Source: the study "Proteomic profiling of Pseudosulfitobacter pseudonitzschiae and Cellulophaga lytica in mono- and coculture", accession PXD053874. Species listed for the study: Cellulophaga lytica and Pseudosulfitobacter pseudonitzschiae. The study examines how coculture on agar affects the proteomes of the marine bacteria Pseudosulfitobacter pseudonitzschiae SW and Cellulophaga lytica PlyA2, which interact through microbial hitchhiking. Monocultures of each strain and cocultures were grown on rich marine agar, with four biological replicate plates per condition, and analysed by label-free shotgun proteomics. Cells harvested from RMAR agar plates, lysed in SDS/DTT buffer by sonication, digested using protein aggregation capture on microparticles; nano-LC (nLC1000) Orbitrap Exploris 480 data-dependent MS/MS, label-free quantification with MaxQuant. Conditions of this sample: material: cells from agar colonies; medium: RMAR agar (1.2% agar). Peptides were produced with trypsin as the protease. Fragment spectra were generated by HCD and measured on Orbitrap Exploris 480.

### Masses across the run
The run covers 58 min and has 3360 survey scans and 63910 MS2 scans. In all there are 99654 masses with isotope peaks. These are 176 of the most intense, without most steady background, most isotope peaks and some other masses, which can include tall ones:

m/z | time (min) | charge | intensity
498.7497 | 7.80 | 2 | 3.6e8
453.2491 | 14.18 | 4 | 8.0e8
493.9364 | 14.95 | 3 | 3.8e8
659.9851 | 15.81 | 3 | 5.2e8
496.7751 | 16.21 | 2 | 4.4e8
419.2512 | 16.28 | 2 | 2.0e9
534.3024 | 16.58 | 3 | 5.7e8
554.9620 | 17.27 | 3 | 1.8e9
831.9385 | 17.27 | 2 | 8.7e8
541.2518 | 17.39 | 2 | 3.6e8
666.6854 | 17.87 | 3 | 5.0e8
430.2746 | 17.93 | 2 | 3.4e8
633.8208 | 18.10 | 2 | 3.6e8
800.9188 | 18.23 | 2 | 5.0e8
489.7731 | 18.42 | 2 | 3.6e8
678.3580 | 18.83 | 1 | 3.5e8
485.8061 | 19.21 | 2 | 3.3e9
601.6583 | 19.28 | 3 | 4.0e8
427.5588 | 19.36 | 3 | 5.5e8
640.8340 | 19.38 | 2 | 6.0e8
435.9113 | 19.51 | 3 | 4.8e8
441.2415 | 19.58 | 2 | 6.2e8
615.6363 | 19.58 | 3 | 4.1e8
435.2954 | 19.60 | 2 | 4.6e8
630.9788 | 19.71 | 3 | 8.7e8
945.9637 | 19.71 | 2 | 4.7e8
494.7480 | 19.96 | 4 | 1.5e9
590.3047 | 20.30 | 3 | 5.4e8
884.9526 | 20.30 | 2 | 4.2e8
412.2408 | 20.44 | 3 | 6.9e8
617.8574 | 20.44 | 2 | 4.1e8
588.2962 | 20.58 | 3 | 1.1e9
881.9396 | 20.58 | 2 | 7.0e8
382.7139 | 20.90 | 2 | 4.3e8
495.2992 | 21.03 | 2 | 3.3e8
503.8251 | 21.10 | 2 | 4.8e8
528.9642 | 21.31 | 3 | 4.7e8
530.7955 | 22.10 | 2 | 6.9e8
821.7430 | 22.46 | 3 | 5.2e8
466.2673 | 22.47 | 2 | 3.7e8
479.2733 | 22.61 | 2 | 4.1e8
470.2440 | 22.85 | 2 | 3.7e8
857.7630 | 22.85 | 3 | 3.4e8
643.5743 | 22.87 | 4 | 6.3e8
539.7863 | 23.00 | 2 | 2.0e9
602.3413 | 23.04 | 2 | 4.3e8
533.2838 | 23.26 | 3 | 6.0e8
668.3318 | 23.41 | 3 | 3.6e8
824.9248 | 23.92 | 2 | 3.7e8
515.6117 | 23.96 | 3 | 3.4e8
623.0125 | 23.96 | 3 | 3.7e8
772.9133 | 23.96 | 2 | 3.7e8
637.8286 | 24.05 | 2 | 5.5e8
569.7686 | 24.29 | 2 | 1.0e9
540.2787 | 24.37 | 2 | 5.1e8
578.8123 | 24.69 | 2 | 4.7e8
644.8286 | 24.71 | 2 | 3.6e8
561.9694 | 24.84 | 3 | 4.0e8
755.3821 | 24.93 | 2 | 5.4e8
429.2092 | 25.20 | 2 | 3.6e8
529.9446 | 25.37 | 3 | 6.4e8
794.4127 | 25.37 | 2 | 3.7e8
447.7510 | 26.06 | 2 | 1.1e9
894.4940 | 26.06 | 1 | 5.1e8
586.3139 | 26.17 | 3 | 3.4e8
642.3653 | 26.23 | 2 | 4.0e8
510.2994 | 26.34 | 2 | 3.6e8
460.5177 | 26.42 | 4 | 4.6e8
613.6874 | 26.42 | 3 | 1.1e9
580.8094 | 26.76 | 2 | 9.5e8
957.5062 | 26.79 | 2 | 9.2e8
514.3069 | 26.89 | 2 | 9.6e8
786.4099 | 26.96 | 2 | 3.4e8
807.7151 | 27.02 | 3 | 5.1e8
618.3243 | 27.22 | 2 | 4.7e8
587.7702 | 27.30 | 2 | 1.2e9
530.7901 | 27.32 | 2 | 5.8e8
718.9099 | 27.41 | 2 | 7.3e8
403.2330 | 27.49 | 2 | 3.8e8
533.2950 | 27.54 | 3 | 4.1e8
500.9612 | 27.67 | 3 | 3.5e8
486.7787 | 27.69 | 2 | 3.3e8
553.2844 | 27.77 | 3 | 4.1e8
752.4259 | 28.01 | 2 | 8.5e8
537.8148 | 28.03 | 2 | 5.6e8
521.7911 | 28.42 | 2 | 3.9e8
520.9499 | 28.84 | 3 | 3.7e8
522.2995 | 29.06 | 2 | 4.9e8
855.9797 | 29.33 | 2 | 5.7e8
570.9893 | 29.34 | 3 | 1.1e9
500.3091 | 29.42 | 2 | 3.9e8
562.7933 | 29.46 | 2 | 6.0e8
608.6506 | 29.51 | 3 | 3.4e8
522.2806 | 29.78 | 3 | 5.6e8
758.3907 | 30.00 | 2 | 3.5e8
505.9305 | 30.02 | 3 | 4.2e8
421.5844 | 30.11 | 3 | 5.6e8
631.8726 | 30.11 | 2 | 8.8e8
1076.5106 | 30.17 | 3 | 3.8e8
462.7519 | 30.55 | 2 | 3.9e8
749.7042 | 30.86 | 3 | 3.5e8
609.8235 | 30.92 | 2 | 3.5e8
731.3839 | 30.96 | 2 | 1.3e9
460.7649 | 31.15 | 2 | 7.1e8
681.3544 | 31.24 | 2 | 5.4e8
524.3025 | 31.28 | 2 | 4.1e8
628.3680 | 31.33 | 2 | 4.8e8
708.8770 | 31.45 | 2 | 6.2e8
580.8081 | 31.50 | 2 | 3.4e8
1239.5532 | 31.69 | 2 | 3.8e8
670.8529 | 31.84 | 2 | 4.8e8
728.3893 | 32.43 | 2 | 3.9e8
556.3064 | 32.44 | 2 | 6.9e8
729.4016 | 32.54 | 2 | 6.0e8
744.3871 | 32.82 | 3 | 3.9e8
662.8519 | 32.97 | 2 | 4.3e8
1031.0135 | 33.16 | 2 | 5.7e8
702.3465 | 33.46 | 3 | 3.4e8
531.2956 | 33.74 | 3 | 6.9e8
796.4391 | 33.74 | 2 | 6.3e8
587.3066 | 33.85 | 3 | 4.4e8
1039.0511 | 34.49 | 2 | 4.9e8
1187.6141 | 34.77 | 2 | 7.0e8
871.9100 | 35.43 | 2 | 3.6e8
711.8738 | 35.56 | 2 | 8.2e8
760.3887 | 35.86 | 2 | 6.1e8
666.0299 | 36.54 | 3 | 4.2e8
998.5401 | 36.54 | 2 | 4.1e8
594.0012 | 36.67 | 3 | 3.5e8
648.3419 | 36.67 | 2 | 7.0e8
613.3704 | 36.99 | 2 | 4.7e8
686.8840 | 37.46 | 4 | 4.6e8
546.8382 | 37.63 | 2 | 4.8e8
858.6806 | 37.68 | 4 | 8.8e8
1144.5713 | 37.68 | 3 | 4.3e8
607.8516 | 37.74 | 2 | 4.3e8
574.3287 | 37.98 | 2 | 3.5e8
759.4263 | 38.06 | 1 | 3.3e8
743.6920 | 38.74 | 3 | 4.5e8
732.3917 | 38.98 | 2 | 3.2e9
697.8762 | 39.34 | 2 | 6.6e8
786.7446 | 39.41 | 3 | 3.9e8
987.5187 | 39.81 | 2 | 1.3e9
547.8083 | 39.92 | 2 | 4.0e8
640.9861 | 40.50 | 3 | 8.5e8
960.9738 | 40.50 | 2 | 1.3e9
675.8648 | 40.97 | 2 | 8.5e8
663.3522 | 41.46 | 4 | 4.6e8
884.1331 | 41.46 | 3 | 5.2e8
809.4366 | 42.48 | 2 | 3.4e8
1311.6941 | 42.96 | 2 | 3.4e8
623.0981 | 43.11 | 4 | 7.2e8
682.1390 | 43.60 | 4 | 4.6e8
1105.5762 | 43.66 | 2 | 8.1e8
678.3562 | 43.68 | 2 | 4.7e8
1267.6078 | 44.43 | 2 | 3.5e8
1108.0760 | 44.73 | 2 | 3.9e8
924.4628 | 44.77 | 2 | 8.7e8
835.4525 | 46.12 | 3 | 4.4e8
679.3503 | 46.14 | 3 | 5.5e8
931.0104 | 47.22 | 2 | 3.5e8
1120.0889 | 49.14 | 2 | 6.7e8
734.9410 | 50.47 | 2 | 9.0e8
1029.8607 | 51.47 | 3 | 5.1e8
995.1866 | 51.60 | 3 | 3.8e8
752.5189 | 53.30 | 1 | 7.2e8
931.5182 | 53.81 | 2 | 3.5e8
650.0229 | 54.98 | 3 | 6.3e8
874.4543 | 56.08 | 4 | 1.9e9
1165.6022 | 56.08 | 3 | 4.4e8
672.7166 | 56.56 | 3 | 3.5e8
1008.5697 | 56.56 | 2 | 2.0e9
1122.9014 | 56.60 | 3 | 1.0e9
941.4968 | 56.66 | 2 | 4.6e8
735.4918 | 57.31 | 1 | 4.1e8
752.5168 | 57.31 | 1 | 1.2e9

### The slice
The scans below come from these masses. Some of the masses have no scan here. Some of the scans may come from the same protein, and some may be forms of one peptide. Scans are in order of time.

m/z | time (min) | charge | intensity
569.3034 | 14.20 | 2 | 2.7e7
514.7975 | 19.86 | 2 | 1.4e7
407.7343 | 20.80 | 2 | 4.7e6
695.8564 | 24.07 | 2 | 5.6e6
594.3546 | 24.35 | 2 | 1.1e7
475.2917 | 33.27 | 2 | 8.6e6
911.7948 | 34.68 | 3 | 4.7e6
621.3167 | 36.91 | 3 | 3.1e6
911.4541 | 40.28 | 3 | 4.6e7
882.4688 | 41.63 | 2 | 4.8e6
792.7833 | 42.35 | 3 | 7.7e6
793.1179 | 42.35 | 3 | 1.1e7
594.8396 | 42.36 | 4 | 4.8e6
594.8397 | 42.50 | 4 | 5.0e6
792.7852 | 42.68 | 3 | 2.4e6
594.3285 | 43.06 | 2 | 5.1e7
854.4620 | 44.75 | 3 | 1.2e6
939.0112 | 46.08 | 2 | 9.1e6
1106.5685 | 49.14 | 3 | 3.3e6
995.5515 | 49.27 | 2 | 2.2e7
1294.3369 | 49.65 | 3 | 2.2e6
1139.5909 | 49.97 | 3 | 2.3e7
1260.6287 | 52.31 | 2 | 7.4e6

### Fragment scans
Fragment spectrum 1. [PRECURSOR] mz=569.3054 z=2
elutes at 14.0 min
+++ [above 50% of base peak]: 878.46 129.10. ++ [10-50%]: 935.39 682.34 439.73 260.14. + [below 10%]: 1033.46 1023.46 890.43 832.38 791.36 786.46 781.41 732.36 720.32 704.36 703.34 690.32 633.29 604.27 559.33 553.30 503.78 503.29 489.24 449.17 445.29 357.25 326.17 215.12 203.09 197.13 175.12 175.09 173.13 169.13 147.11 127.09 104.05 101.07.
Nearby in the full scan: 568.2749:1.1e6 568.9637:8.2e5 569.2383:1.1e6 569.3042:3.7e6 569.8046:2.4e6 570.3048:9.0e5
What each peak is:
104.05,immonium M
129.10,y1-18
147.11,y1
169.13,internal-PV-28
197.13,internal-PV
260.14,b2
326.17,internal-PVE
439.73,y8(2+)
503.78,y9(2+)
553.30,y5
633.29,internal-PVESYG
682.34,y6
781.41,y7
878.46,y8
Best hit: MKPVESYGVK (very high)

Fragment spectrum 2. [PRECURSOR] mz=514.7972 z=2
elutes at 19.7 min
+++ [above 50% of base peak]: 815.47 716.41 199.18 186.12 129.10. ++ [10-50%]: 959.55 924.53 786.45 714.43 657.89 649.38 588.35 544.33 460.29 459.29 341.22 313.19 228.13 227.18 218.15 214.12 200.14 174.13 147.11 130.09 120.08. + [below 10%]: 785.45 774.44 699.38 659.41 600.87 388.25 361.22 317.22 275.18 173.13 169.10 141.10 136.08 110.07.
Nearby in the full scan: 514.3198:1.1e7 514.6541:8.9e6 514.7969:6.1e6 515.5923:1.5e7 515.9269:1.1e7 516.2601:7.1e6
What each peak is:
186.12,a2
214.12,b2
313.19,b3
361.22,y3
460.29,y4
588.35,y5
699.38,y6-17
716.41,y6
815.47,y7
Best hit: NVVQQVVSR (very high)
Probable second peptide in the scan: LINIKGKDSIAAVAK, 3+, precursor 514.32. Ions: y1 147.11, y2 218.15, b2 227.18, y3 317.22, b3 341.22, y4 388.25, y5 459.29, y7 659.41, y8 774.44, y10 959.55

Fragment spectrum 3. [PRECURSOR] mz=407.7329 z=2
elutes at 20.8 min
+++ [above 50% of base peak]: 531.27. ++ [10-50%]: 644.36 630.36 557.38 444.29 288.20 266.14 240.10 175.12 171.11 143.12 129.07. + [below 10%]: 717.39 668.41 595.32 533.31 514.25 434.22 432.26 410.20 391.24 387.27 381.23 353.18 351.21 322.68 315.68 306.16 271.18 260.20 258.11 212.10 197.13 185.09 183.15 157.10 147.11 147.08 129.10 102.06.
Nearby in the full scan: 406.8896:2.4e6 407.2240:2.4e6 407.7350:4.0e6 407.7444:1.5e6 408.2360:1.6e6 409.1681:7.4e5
What each peak is:
143.12,a2
171.11,b2
175.12,y1
266.14,y4(2+)
306.16,y2
322.68,y5(2+)
434.22,y3
514.25,y4-17
531.27,y4
644.36,y5
Best hit: AVLPQMR (high)

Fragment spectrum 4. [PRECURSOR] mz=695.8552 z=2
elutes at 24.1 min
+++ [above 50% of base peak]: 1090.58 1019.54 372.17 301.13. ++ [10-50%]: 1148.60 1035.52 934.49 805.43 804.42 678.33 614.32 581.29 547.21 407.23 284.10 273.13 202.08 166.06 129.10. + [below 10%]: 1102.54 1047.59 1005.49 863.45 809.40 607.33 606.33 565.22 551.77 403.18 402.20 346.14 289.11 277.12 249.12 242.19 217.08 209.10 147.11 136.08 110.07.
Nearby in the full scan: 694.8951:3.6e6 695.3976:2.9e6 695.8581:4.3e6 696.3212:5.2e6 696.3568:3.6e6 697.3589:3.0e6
What each peak is:
110.07,immonium H
129.10,y1-18
136.08,immonium Y
147.11,y1
209.10,internal-HA
273.13,a2
301.13,b2
372.17,b3
403.18,internal-LDSS
407.23,y3
581.29,y5
614.32,y11(2+)
809.40,y7
1019.54,y9
1090.58,y10
Best hit: YHAPLLDSSPYK (very high)

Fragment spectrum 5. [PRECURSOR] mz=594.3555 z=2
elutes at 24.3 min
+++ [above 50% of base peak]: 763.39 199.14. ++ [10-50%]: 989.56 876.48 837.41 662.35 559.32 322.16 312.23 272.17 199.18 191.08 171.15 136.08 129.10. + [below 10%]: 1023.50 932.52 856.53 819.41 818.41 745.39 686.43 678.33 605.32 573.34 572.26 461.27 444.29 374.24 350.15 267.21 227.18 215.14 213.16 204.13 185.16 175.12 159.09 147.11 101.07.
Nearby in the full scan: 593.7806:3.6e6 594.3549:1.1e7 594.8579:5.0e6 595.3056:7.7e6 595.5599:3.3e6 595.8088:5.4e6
What each peak is:
129.10,y1-18
147.11,y1
171.15,a2
185.16,internal-VL-28
199.14,b2
199.18,internal-LI-28
204.13,y2
213.16,internal-VL
215.14,internal-IT
227.18,internal-LI
312.23,b3
374.24,y4
461.27,y5
605.32,y7
662.35,y8
745.39,y9-18
763.39,y9
876.48,y10
989.56,y11
Best hit: VVLITGGSSGIGK (very high)

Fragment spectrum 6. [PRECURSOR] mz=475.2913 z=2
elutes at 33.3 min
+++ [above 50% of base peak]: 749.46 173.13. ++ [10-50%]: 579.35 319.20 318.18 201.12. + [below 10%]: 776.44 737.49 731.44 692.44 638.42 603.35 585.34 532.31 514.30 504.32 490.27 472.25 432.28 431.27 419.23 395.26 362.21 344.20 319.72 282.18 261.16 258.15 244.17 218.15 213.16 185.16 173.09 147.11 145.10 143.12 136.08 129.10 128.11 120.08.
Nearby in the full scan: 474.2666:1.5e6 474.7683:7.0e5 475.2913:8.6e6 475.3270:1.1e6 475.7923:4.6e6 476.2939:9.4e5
What each peak is:
120.08,immonium F
129.10,y1-18
145.10,internal-TA-28
147.11,y1
173.09,internal-TA
173.13,a2
201.12,b2
218.15,y2
258.15,b3
261.16,internal-IF
318.18,internal-GIF
319.20,y3
344.20,internal-FLT-18
362.21,internal-FLT
431.27,internal-IGIF
432.28,y4
579.35,y5
692.44,y6
731.44,y7-18
749.46,y7
Best hit: SIGIFLTAK (very high)

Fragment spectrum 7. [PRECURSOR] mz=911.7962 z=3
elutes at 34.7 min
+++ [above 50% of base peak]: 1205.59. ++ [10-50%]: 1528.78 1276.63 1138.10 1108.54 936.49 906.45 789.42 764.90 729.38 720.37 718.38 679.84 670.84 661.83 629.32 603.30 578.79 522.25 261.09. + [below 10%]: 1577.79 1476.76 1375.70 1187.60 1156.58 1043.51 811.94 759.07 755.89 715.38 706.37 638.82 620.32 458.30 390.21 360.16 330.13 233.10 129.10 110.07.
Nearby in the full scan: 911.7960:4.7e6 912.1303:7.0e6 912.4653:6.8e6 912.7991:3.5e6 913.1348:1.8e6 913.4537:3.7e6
What each peak is:
110.07,immonium H
233.10,a2
261.09,b2
360.16,b3
390.21,y4
522.25,b9(2+)
578.79,b10(2+)
603.30,y12(2+)
620.32,b11-18(2+)
629.32,b11(2+)
638.82,y13(2+)
670.84,b12-18(2+)
679.84,b12(2+)
718.38,y7
720.37,b13-18(2+)
729.38,b13(2+)
755.89,b14-18(2+)
764.90,b14(2+)
789.42,y8
906.45,b8
936.49,y9
1043.51,b9
1108.54,y11
1156.58,b10
1205.59,y12
1276.63,y13
1375.70,y14
1528.78,b14
1577.79,y16
Best hit: MEVKDFGVHITTVAPGDFATNIASGR (very high)

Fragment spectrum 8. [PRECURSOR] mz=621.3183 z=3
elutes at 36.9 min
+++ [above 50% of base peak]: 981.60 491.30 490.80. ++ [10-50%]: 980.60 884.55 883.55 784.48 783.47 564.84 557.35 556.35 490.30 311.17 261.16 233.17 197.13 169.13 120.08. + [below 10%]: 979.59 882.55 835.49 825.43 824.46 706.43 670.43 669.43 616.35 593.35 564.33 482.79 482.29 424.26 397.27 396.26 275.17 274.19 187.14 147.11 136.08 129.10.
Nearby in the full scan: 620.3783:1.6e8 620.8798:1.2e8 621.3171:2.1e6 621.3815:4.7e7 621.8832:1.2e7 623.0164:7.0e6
What each peak is:
120.08,immonium F
136.08,immonium Y
274.19,y2
616.35,y5
Best hit: YPNFNHFNLVNLDVR (very low)
Probable second peptide in the scan: IFPVNLPALQK, 2+, precursor 620.38. Ions: y1 147.11, b2 261.16, y2 275.17, y5 556.35, y6 669.43, y7 783.47, y8 882.55, y9 979.59

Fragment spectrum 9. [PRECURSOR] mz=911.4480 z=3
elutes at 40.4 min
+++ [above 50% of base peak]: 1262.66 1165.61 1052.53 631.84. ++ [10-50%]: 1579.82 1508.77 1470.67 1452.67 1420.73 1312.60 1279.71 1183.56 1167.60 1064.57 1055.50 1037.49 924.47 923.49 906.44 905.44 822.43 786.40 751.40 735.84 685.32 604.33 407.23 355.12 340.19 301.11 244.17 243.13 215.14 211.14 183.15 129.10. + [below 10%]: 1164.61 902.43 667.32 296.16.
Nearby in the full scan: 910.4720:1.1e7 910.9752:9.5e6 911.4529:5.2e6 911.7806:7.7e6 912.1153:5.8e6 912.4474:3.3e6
What each peak is:
129.10,y1-18
183.15,internal-PI-28
211.14,internal-PI
215.14,internal-LT
243.13,internal-IE
340.19,internal-PIE
355.12,b4-18
604.33,y5
631.84,y11(2+)
667.32,b7-18
685.32,b7
735.84,b15(2+)
751.40,y6
822.43,y7
905.44,precursor-18(3+)
906.44,b10-18
923.49,y8
924.47,b10
1037.49,b11-18
1052.53,y9
1055.50,b11
1165.61,y10
1183.56,b12
1262.66,y11
1312.60,b13
1420.73,y13
1452.67,b15-18
1470.67,b15
Best hit: EAGDVGRPAAMQEGTPIETAFNELTK (high)

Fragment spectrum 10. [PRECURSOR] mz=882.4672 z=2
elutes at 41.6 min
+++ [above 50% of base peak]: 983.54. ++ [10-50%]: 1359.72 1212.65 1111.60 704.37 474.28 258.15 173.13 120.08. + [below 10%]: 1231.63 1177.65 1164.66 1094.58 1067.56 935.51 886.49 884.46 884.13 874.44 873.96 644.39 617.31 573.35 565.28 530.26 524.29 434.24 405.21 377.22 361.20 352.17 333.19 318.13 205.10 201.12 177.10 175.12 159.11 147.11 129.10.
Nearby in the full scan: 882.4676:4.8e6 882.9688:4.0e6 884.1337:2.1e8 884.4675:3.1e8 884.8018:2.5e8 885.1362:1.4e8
What each peak is:
120.08,immonium F
173.13,a2
175.12,y1
177.10,internal-GF-28
201.12,b2
205.10,internal-GF
258.15,b3
352.17,internal-GFF
361.20,y2
405.21,b4
474.28,y3
573.35,y4
644.39,y5
873.96,precursor-17(2+)
886.49,y7
983.54,y8
1094.58,y9-17
1111.60,y9
1212.65,y10
1359.72,y11
Best hit: SIGFFTQPNQAVIWR (very high)

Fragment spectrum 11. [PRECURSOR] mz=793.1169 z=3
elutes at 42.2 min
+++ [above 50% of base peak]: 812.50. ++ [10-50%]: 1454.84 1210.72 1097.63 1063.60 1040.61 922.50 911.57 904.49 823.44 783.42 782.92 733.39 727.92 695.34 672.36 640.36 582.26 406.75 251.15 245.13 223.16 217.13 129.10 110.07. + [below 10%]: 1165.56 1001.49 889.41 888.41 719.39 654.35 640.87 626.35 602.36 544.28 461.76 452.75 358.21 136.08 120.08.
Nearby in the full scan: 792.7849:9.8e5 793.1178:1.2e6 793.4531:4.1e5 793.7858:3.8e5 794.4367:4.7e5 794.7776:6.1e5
What each peak is:
110.07,immonium H
120.08,immonium F
217.13,internal-PF-28
223.16,a2
245.13,internal-PF
251.15,b2
358.21,y3-17
406.75,y7(2+)
452.75,b8-18(2+)
461.76,b8(2+)
544.28,internal-PFLGE
582.26,b5
602.36,y5
640.36,b11(2+)
695.34,b6
727.92,y13(2+)
733.39,b13(2+)
782.92,b14(2+)
783.42,b14(2+) iso1
812.50,y7
823.44,b7
904.49,b8-18
911.57,y8
922.50,b8
1040.61,y9
1063.60,y19(2+)
1097.63,y10
1210.72,y11
1454.84,y13
Best hit: HLSEDLKVPFLGEVPLVQSIR as its M+1 isotope (very high)

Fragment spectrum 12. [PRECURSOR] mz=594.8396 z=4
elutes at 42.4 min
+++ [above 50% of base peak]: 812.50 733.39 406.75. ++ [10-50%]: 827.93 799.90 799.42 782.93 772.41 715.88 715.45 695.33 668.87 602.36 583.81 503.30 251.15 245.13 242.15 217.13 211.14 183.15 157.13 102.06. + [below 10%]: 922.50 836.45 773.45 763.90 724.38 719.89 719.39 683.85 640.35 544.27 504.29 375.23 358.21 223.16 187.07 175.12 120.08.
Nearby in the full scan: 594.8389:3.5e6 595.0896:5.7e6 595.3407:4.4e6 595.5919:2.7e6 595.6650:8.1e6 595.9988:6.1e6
What each peak is:
102.06,immonium E
120.08,immonium F
175.12,y1
183.15,internal-PL-28
211.14,internal-PL
217.13,internal-PF-28
223.16,a2
245.13,internal-PF
251.15,b2
358.21,y3-17
375.23,y3
406.75,y7(2+)
503.30,y4
544.27,internal-PFLGE
583.81,b10(2+)
602.36,y5
640.35,b11(2+)
668.87,b12(2+)
695.33,b6
715.45,y6
724.38,b13-18(2+)
733.39,b13(2+)
782.93,b14(2+)
812.50,y7
922.50,b8
Best hit: HLSEDLKVPFLGEVPLVQSIR (very high)

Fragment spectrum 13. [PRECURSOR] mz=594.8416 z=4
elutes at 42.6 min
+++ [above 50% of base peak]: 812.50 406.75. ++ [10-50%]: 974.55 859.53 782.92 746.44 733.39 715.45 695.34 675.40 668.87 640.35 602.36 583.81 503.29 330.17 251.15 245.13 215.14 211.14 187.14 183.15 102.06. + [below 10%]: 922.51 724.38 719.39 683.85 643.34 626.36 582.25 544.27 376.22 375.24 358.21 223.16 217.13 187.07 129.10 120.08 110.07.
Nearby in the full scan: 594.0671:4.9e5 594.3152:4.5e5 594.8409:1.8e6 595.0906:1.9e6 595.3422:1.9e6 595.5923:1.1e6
The same precursor as scan 12 and at about the same time. Shared peaks include that scan's b13(2+), b14(2+), y3, y4, y5, y6, y7 and y7(2+).
What each peak is:
102.06,immonium E
110.07,immonium H
120.08,immonium F
183.15,internal-PL-28
187.07,internal-GE
211.14,internal-PL
217.13,internal-PF-28
223.16,a2
245.13,internal-PF
251.15,b2
330.17,internal-LSE
358.21,y3-17
375.24,y3
406.75,y7(2+)
503.29,y4
544.27,internal-PFLGE
582.25,b5
583.81,b10(2+)
602.36,y5
640.35,b11(2+)
643.34,internal-PFLGEV
668.87,b12(2+)
695.34,b6
715.45,y6
724.38,b13-18(2+)
733.39,b13(2+)
782.92,b14(2+)
812.50,y7
922.51,b8
Best hit: HLSEDLKVPFLGEVPLVQSIR (very high)

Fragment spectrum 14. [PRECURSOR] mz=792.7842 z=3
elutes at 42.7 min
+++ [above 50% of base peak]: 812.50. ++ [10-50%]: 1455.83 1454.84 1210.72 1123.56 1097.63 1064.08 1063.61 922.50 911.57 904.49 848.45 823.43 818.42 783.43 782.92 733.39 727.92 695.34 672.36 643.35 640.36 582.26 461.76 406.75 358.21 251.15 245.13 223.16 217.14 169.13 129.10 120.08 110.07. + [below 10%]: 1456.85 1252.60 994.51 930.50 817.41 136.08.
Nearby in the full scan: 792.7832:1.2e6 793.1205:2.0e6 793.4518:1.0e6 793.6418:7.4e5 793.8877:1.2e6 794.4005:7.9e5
Same neutral mass as scan 12, at another charge and at about the same time. Shared peaks include scan 12's b2, b6, b8, b11(2+), b13(2+), b14(2+), y7 and y7(2+).
What each peak is:
110.07,immonium H
120.08,immonium F
217.14,internal-PF-28
223.16,a2
245.13,internal-PF
251.15,b2
358.21,y3-17
406.75,y7(2+)
461.76,b8(2+)
582.26,b5
640.36,b11(2+)
643.35,internal-PFLGEV
695.34,b6
727.92,y13(2+)
733.39,b13(2+)
782.92,b14(2+)
812.50,y7
823.43,b7
904.49,b8-18
911.57,y8
922.50,b8
1063.61,y19(2+)
1097.63,y10
1210.72,y11
1454.84,y13
Best hit: HLSEDLKVPFLGEVPLVQSIR (high)

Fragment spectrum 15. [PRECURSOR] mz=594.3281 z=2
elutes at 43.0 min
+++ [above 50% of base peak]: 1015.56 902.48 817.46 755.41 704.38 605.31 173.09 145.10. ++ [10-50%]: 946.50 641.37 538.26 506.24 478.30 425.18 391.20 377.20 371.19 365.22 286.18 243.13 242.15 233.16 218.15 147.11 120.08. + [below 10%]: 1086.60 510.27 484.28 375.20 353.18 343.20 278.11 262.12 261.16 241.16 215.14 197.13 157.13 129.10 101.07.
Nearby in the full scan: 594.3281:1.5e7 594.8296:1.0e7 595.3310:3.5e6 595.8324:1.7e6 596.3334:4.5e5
What each peak is:
101.07,a2
242.15,b3
343.20,a4
353.18,b4-18
371.19,b4
377.20,y3
484.28,b5
506.24,y4
605.31,y5
704.38,y6
817.46,y7
946.50,y8
Best hit: GALELVVEAMR (very high)
Probable second peptide in the scan: TALFNYLFAK, 2+, precursor 594.33. Ions: y1 147.11, b2 173.09, y2 218.15, b3 286.18, y3 365.22, y4 478.30, y5 641.37, y6 755.41, y7 902.48, y8 1015.56, y9 1086.60

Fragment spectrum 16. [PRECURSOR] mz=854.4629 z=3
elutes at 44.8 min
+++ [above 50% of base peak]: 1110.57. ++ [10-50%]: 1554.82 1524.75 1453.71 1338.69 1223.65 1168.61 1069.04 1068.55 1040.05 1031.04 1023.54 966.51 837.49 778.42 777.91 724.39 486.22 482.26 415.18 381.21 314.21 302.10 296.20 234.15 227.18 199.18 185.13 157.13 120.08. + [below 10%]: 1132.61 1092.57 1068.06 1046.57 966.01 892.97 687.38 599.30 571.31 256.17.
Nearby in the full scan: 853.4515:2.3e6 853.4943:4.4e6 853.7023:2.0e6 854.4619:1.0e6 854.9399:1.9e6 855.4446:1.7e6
What each peak is:
120.08,immonium F
199.18,a2
227.18,b2
234.15,y2
296.20,b3-18
314.21,b3
777.91,y14(2+)
778.42,y14(2+) iso1
966.01,y17(2+)
1068.06,y19(2+)
1554.82,y14
Best hit: LLSIGFFTQPNQAVIWRGPMASK (high)
Probable second peptide in the scan: ALADDISGEIELTFSK, 2+, precursor 854.94. Ions: b2 185.13, b3 256.17, y3 381.21, y4 482.26, b5 486.22, b6 599.30, y6 724.39, y8 966.51, y9 1023.54, y10 1110.57, y11 1223.65, y12 1338.69, y13 1453.71, y14 1524.75

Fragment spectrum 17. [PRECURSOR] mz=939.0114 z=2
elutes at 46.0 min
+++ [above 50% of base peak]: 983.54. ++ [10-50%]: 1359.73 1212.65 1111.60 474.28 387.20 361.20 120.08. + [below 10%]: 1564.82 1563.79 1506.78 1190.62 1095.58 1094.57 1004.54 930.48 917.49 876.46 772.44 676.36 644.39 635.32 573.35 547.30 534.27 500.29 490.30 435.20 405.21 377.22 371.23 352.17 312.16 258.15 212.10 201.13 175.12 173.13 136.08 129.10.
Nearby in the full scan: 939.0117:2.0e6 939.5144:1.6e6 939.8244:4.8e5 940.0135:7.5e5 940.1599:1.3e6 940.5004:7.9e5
Compared with scan 10, the neutral mass is about 113.09 Da heavier. The peaks in common include that scan's y2, y3, y4, y5, y8, y9, y10 and y11. Shifted by that mass: scan 10's b3 to 371.23 (b4 here).
What each peak is:
120.08,immonium F
173.13,a2
175.12,y1
201.13,b2
212.10,internal-PN
258.15,internal-SIG
352.17,internal-GFF
361.20,y2
371.23,b4
405.21,internal-SIGF
474.28,y3
500.29,b5-18
573.35,y4
644.39,y5
772.44,y6
876.46,b8-18
983.54,y8
1094.57,y9-17
1095.58,y9-17 iso1
1111.60,y9
1212.65,y10
1359.73,y11
1506.78,y12
Best hit: LSIGFFTQPNQAVIWR (very high)

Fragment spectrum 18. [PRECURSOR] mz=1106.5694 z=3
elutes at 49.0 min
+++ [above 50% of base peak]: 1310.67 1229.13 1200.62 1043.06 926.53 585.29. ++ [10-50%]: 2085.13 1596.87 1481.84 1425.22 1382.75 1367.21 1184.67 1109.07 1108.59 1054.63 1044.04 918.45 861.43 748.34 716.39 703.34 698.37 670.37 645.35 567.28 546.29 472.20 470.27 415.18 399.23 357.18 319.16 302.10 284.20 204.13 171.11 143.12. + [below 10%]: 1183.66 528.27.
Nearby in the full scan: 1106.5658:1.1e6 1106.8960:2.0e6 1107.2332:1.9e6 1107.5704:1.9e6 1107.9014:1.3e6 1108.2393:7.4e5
What each peak is:
143.12,a2
171.11,b2
204.13,y2
284.20,b3
302.10,internal-DAD
319.16,y3
399.23,b4
415.18,internal-LDAD
470.27,b5
528.27,y5-18
546.29,y5
567.28,b6-18
585.29,b6
645.35,y6
698.37,b7
716.39,y7
861.43,b8
918.45,b9
926.53,y9
1043.06,y19(2+)
1054.63,y10
1108.59,y20(2+)
1183.66,y11
1184.67,y11 iso1
1200.62,y22(2+)
1229.13,y23(2+)
1310.67,y24(2+)
1367.21,y25(2+)
1382.75,y13
1481.84,y14
1596.87,y15
2085.13,y19
Best hit: GLLDADIYGPSMPIMFDVAQEKPLAVNIDGK (very high)

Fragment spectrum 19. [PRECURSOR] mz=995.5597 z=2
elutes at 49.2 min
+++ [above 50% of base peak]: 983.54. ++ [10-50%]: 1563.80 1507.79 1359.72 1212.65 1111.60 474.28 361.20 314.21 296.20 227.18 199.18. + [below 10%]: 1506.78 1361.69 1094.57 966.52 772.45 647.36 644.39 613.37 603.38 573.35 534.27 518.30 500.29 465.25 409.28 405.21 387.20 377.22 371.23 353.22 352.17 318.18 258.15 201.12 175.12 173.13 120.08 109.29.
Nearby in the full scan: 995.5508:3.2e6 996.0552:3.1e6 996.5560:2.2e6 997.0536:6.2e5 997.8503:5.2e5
Compared with scan 17, this peptide measures about 113.10 Da heavier. Shared peaks include scan 17's y4, y5, y6, y8, y9, y10, y11 and y12.
What each peak is:
120.08,immonium F
173.13,internal-LS-28
175.12,y1
199.18,a2
201.12,internal-LS
227.18,b2
258.15,internal-SIG
296.20,b3-18
314.21,b3
318.18,internal-IGF
352.17,internal-GFF
361.20,y2
371.23,internal-LSIG
405.21,internal-SIGF
409.28,b4-18
465.25,internal-IGFF
474.28,y3
573.35,y4
613.37,b6-18
644.39,y5
772.45,y6
966.52,y8-17
983.54,y8
1094.57,y9-17
1111.60,y9
1212.65,y10
1359.72,y11
1506.78,y12
1507.79,y12 iso1
1563.80,y13
Best hit: LLSIGFFTQPNQAVIWR (high)

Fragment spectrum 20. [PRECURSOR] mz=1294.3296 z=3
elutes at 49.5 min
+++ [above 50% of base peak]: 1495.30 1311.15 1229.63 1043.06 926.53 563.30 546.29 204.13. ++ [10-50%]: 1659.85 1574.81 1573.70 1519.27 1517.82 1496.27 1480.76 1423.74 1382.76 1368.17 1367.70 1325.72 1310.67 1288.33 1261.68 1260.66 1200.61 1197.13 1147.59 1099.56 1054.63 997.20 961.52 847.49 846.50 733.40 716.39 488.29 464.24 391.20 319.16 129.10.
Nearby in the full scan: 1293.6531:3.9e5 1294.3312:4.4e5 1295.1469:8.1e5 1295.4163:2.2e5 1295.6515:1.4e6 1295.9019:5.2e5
What each peak is:
129.10,y1-18
204.13,y2
319.16,y3
464.24,b4
546.29,y5
563.30,b5
716.39,y7
733.40,b7
846.50,b8
926.53,y9
961.52,b9
1043.06,y19(2+)
1054.63,y10
1099.56,y20-18(2+)
1147.59,b11
1200.61,y22(2+)
1260.66,b12
1288.33,precursor-17(3+)
1310.67,y24(2+)
1382.76,y13
1423.74,b13
1480.76,b14
Best hit: MGFKVGLLDADIYGPSMPIMFDVAQEKPLAVNIDGK as its M+1 isotope (very low) / MGFKVGLLDADIYGPSMPIMFDVAQ(deam)EKPLAVNIDGK (very low)
Either deamidation, or the instrument picked a heavier isotope.

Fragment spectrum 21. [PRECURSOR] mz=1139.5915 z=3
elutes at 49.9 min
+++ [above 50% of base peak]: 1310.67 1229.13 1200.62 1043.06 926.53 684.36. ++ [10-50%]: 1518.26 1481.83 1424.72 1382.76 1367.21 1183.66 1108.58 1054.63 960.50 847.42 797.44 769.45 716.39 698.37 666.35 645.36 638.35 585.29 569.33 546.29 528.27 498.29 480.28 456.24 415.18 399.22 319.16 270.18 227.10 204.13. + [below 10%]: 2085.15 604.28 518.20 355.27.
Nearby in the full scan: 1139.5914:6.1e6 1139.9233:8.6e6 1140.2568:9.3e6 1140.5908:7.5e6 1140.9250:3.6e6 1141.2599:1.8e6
Relative to scan 18, the neutral mass is about 99.07 Da heavier. Shared peaks include that scan's y13, y14, y19(2+), y20(2+), y22(2+), y23(2+), y24(2+) and y25(2+). Shifted by that mass: scan 18's b2 to 270.18 (b3 here), b4 to 498.29 (b5 here), b5 to 569.33 (b6 here), b6 to 684.36 (b7 here), b7 to 797.44 (b8 here).
What each peak is:
204.13,y2
270.18,b3
319.16,y3
399.22,internal-GLLD
415.18,internal-LDAD
480.28,b5-18
498.29,b5
546.29,y5
569.33,b6
604.28,internal-PIMFD
645.36,y6
666.35,b7-18
684.36,b7
716.39,y7
769.45,a8
797.44,b8
926.53,y9
960.50,b9
1043.06,y19(2+)
1054.63,y10
1108.58,y20(2+)
1183.66,y11
1200.62,y22(2+)
1229.13,y23(2+)
1310.67,y24(2+)
1367.21,y25(2+)
1382.76,y13
1424.72,y26(2+)
1481.83,y14
Best hit: VGLLDADIYGPSMPIMFDVAQEKPLAVNIDGK (very high)

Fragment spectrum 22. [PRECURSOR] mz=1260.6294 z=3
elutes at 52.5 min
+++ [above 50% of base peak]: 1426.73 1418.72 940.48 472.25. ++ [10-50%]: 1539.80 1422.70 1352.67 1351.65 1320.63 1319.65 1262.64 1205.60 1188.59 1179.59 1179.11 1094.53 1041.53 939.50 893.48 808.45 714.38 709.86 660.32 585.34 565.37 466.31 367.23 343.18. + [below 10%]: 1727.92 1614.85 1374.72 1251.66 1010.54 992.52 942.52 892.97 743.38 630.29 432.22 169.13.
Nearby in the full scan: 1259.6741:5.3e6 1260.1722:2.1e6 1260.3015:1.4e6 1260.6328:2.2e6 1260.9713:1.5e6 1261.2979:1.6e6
What each peak is:
367.23,internal-PVLG
466.31,internal-PVLGV
472.25,y4
565.37,internal-PVLGVV
585.34,y5
660.32,b12(2+)
709.86,b13(2+)
714.38,y6
892.97,b17(2+)
893.48,b17(2+) iso1
940.48,y8
942.52,b18(2+)
1041.53,y9
1179.59,b22(2+)
1188.59,y10
1205.60,b11
1319.65,b12
1351.65,y11
1418.72,b13
1422.70,y12
1614.85,b15
1727.92,b16
Best hit: KGVAMFQQDSINVPVLGVVEN(deam)MAYFTPEELPNNK (moderate) / KGVAMFQQDSINVPVLGVVENMAYFTPEELPNNK as its M+1 isotope (very low)
Either deamidation, or the instrument picked a heavier isotope.

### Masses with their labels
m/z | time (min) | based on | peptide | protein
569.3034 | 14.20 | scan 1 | MKPVESYGVK | Iron-sulfur cluster carrier protein (F0RD26)
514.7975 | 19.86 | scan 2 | NVVQQVVSR | Iron-sulfur cluster carrier protein (F0RD26)
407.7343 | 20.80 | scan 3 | AVLPQMR | 3-oxoacyl-(Acyl-carrier-protein) reductase (F0R9Y6)
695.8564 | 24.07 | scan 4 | YHAPLLDSSPYK | 3-oxoacyl-(Acyl-carrier-protein) reductase (F0R9Y6)
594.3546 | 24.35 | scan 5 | VVLITGGSSGIGK | 3-oxoacyl-(Acyl-carrier-protein) reductase (F0R9Y6)
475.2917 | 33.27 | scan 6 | SIGIFLTAK | 3-oxoacyl-(Acyl-carrier-protein) reductase (F0R9Y6)
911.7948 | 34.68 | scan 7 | MEVKDFGVHITTVAPGDFATNIASGR | 3-oxoacyl-(Acyl-carrier-protein) reductase (F0R9Y6)
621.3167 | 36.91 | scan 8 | YPNFNHFNLVNLDVR (only a guess) | 3-oxoacyl-(Acyl-carrier-protein) reductase (F0R9Y6), if the peptide is right
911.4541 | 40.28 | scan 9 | EAGDVGRPAAMQEGTPIETAFNELTK | Iron-sulfur cluster carrier protein (F0RD26)
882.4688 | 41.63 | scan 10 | SIGFFTQPNQAVIWR | Iron-sulfur cluster carrier protein (F0RD26)
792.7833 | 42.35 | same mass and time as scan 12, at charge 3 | HLSEDLKVPFLGEVPLVQSIR | Iron-sulfur cluster carrier protein (F0RD26)
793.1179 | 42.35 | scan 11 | HLSEDLKVPFLGEVPLVQSIR as its M+1 isotope | Iron-sulfur cluster carrier protein (F0RD26)
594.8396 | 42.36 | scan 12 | HLSEDLKVPFLGEVPLVQSIR | Iron-sulfur cluster carrier protein (F0RD26)
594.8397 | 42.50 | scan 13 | HLSEDLKVPFLGEVPLVQSIR | Iron-sulfur cluster carrier protein (F0RD26)
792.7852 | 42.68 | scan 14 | HLSEDLKVPFLGEVPLVQSIR | Iron-sulfur cluster carrier protein (F0RD26)
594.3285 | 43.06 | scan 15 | GALELVVEAMR | 3-oxoacyl-(Acyl-carrier-protein) reductase (F0R9Y6)
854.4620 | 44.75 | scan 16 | LLSIGFFTQPNQAVIWRGPMASK | Iron-sulfur cluster carrier protein (F0RD26)
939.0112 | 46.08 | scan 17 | LSIGFFTQPNQAVIWR | Iron-sulfur cluster carrier protein (F0RD26)
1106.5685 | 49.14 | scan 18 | GLLDADIYGPSMPIMFDVAQEKPLAVNIDGK | Iron-sulfur cluster carrier protein (F0RD26)
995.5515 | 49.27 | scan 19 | LLSIGFFTQPNQAVIWR | Iron-sulfur cluster carrier protein (F0RD26)
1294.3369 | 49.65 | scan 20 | MGFKVGLLDADIYGPSMPIMFDVAQEKPLAVNIDGK as its M+1 isotope (only a guess) | Iron-sulfur cluster carrier protein (F0RD26), if the peptide is right
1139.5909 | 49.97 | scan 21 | VGLLDADIYGPSMPIMFDVAQEKPLAVNIDGK | Iron-sulfur cluster carrier protein (F0RD26)
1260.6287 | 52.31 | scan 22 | KGVAMFQQDSINVPVLGVVEN(deam)MAYFTPEELPNNK (uncertain) | Iron-sulfur cluster carrier protein (F0RD26)

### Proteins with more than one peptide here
- Scans 1, 2, 9, 10, 11, 12, 13, 14, 16, 17, 18, 19, 21 and 22: 11 peptides of Iron-sulfur cluster carrier protein (Celly_0881, F0RD26). These scans cover residues 134-165, 168-200, 257-290 and 301-356 of its 380 residues. Scan 20 may belong here too.
- Scans 3, 4, 5, 6, 7 and 15: 6 peptides of 3-oxoacyl-(Acyl-carrier-protein) reductase (Celly_2664, F0R9Y6). These scans cover residues 5-26, 113-119 and 149-197 of its 269 residues. Scan 8 may belong here too.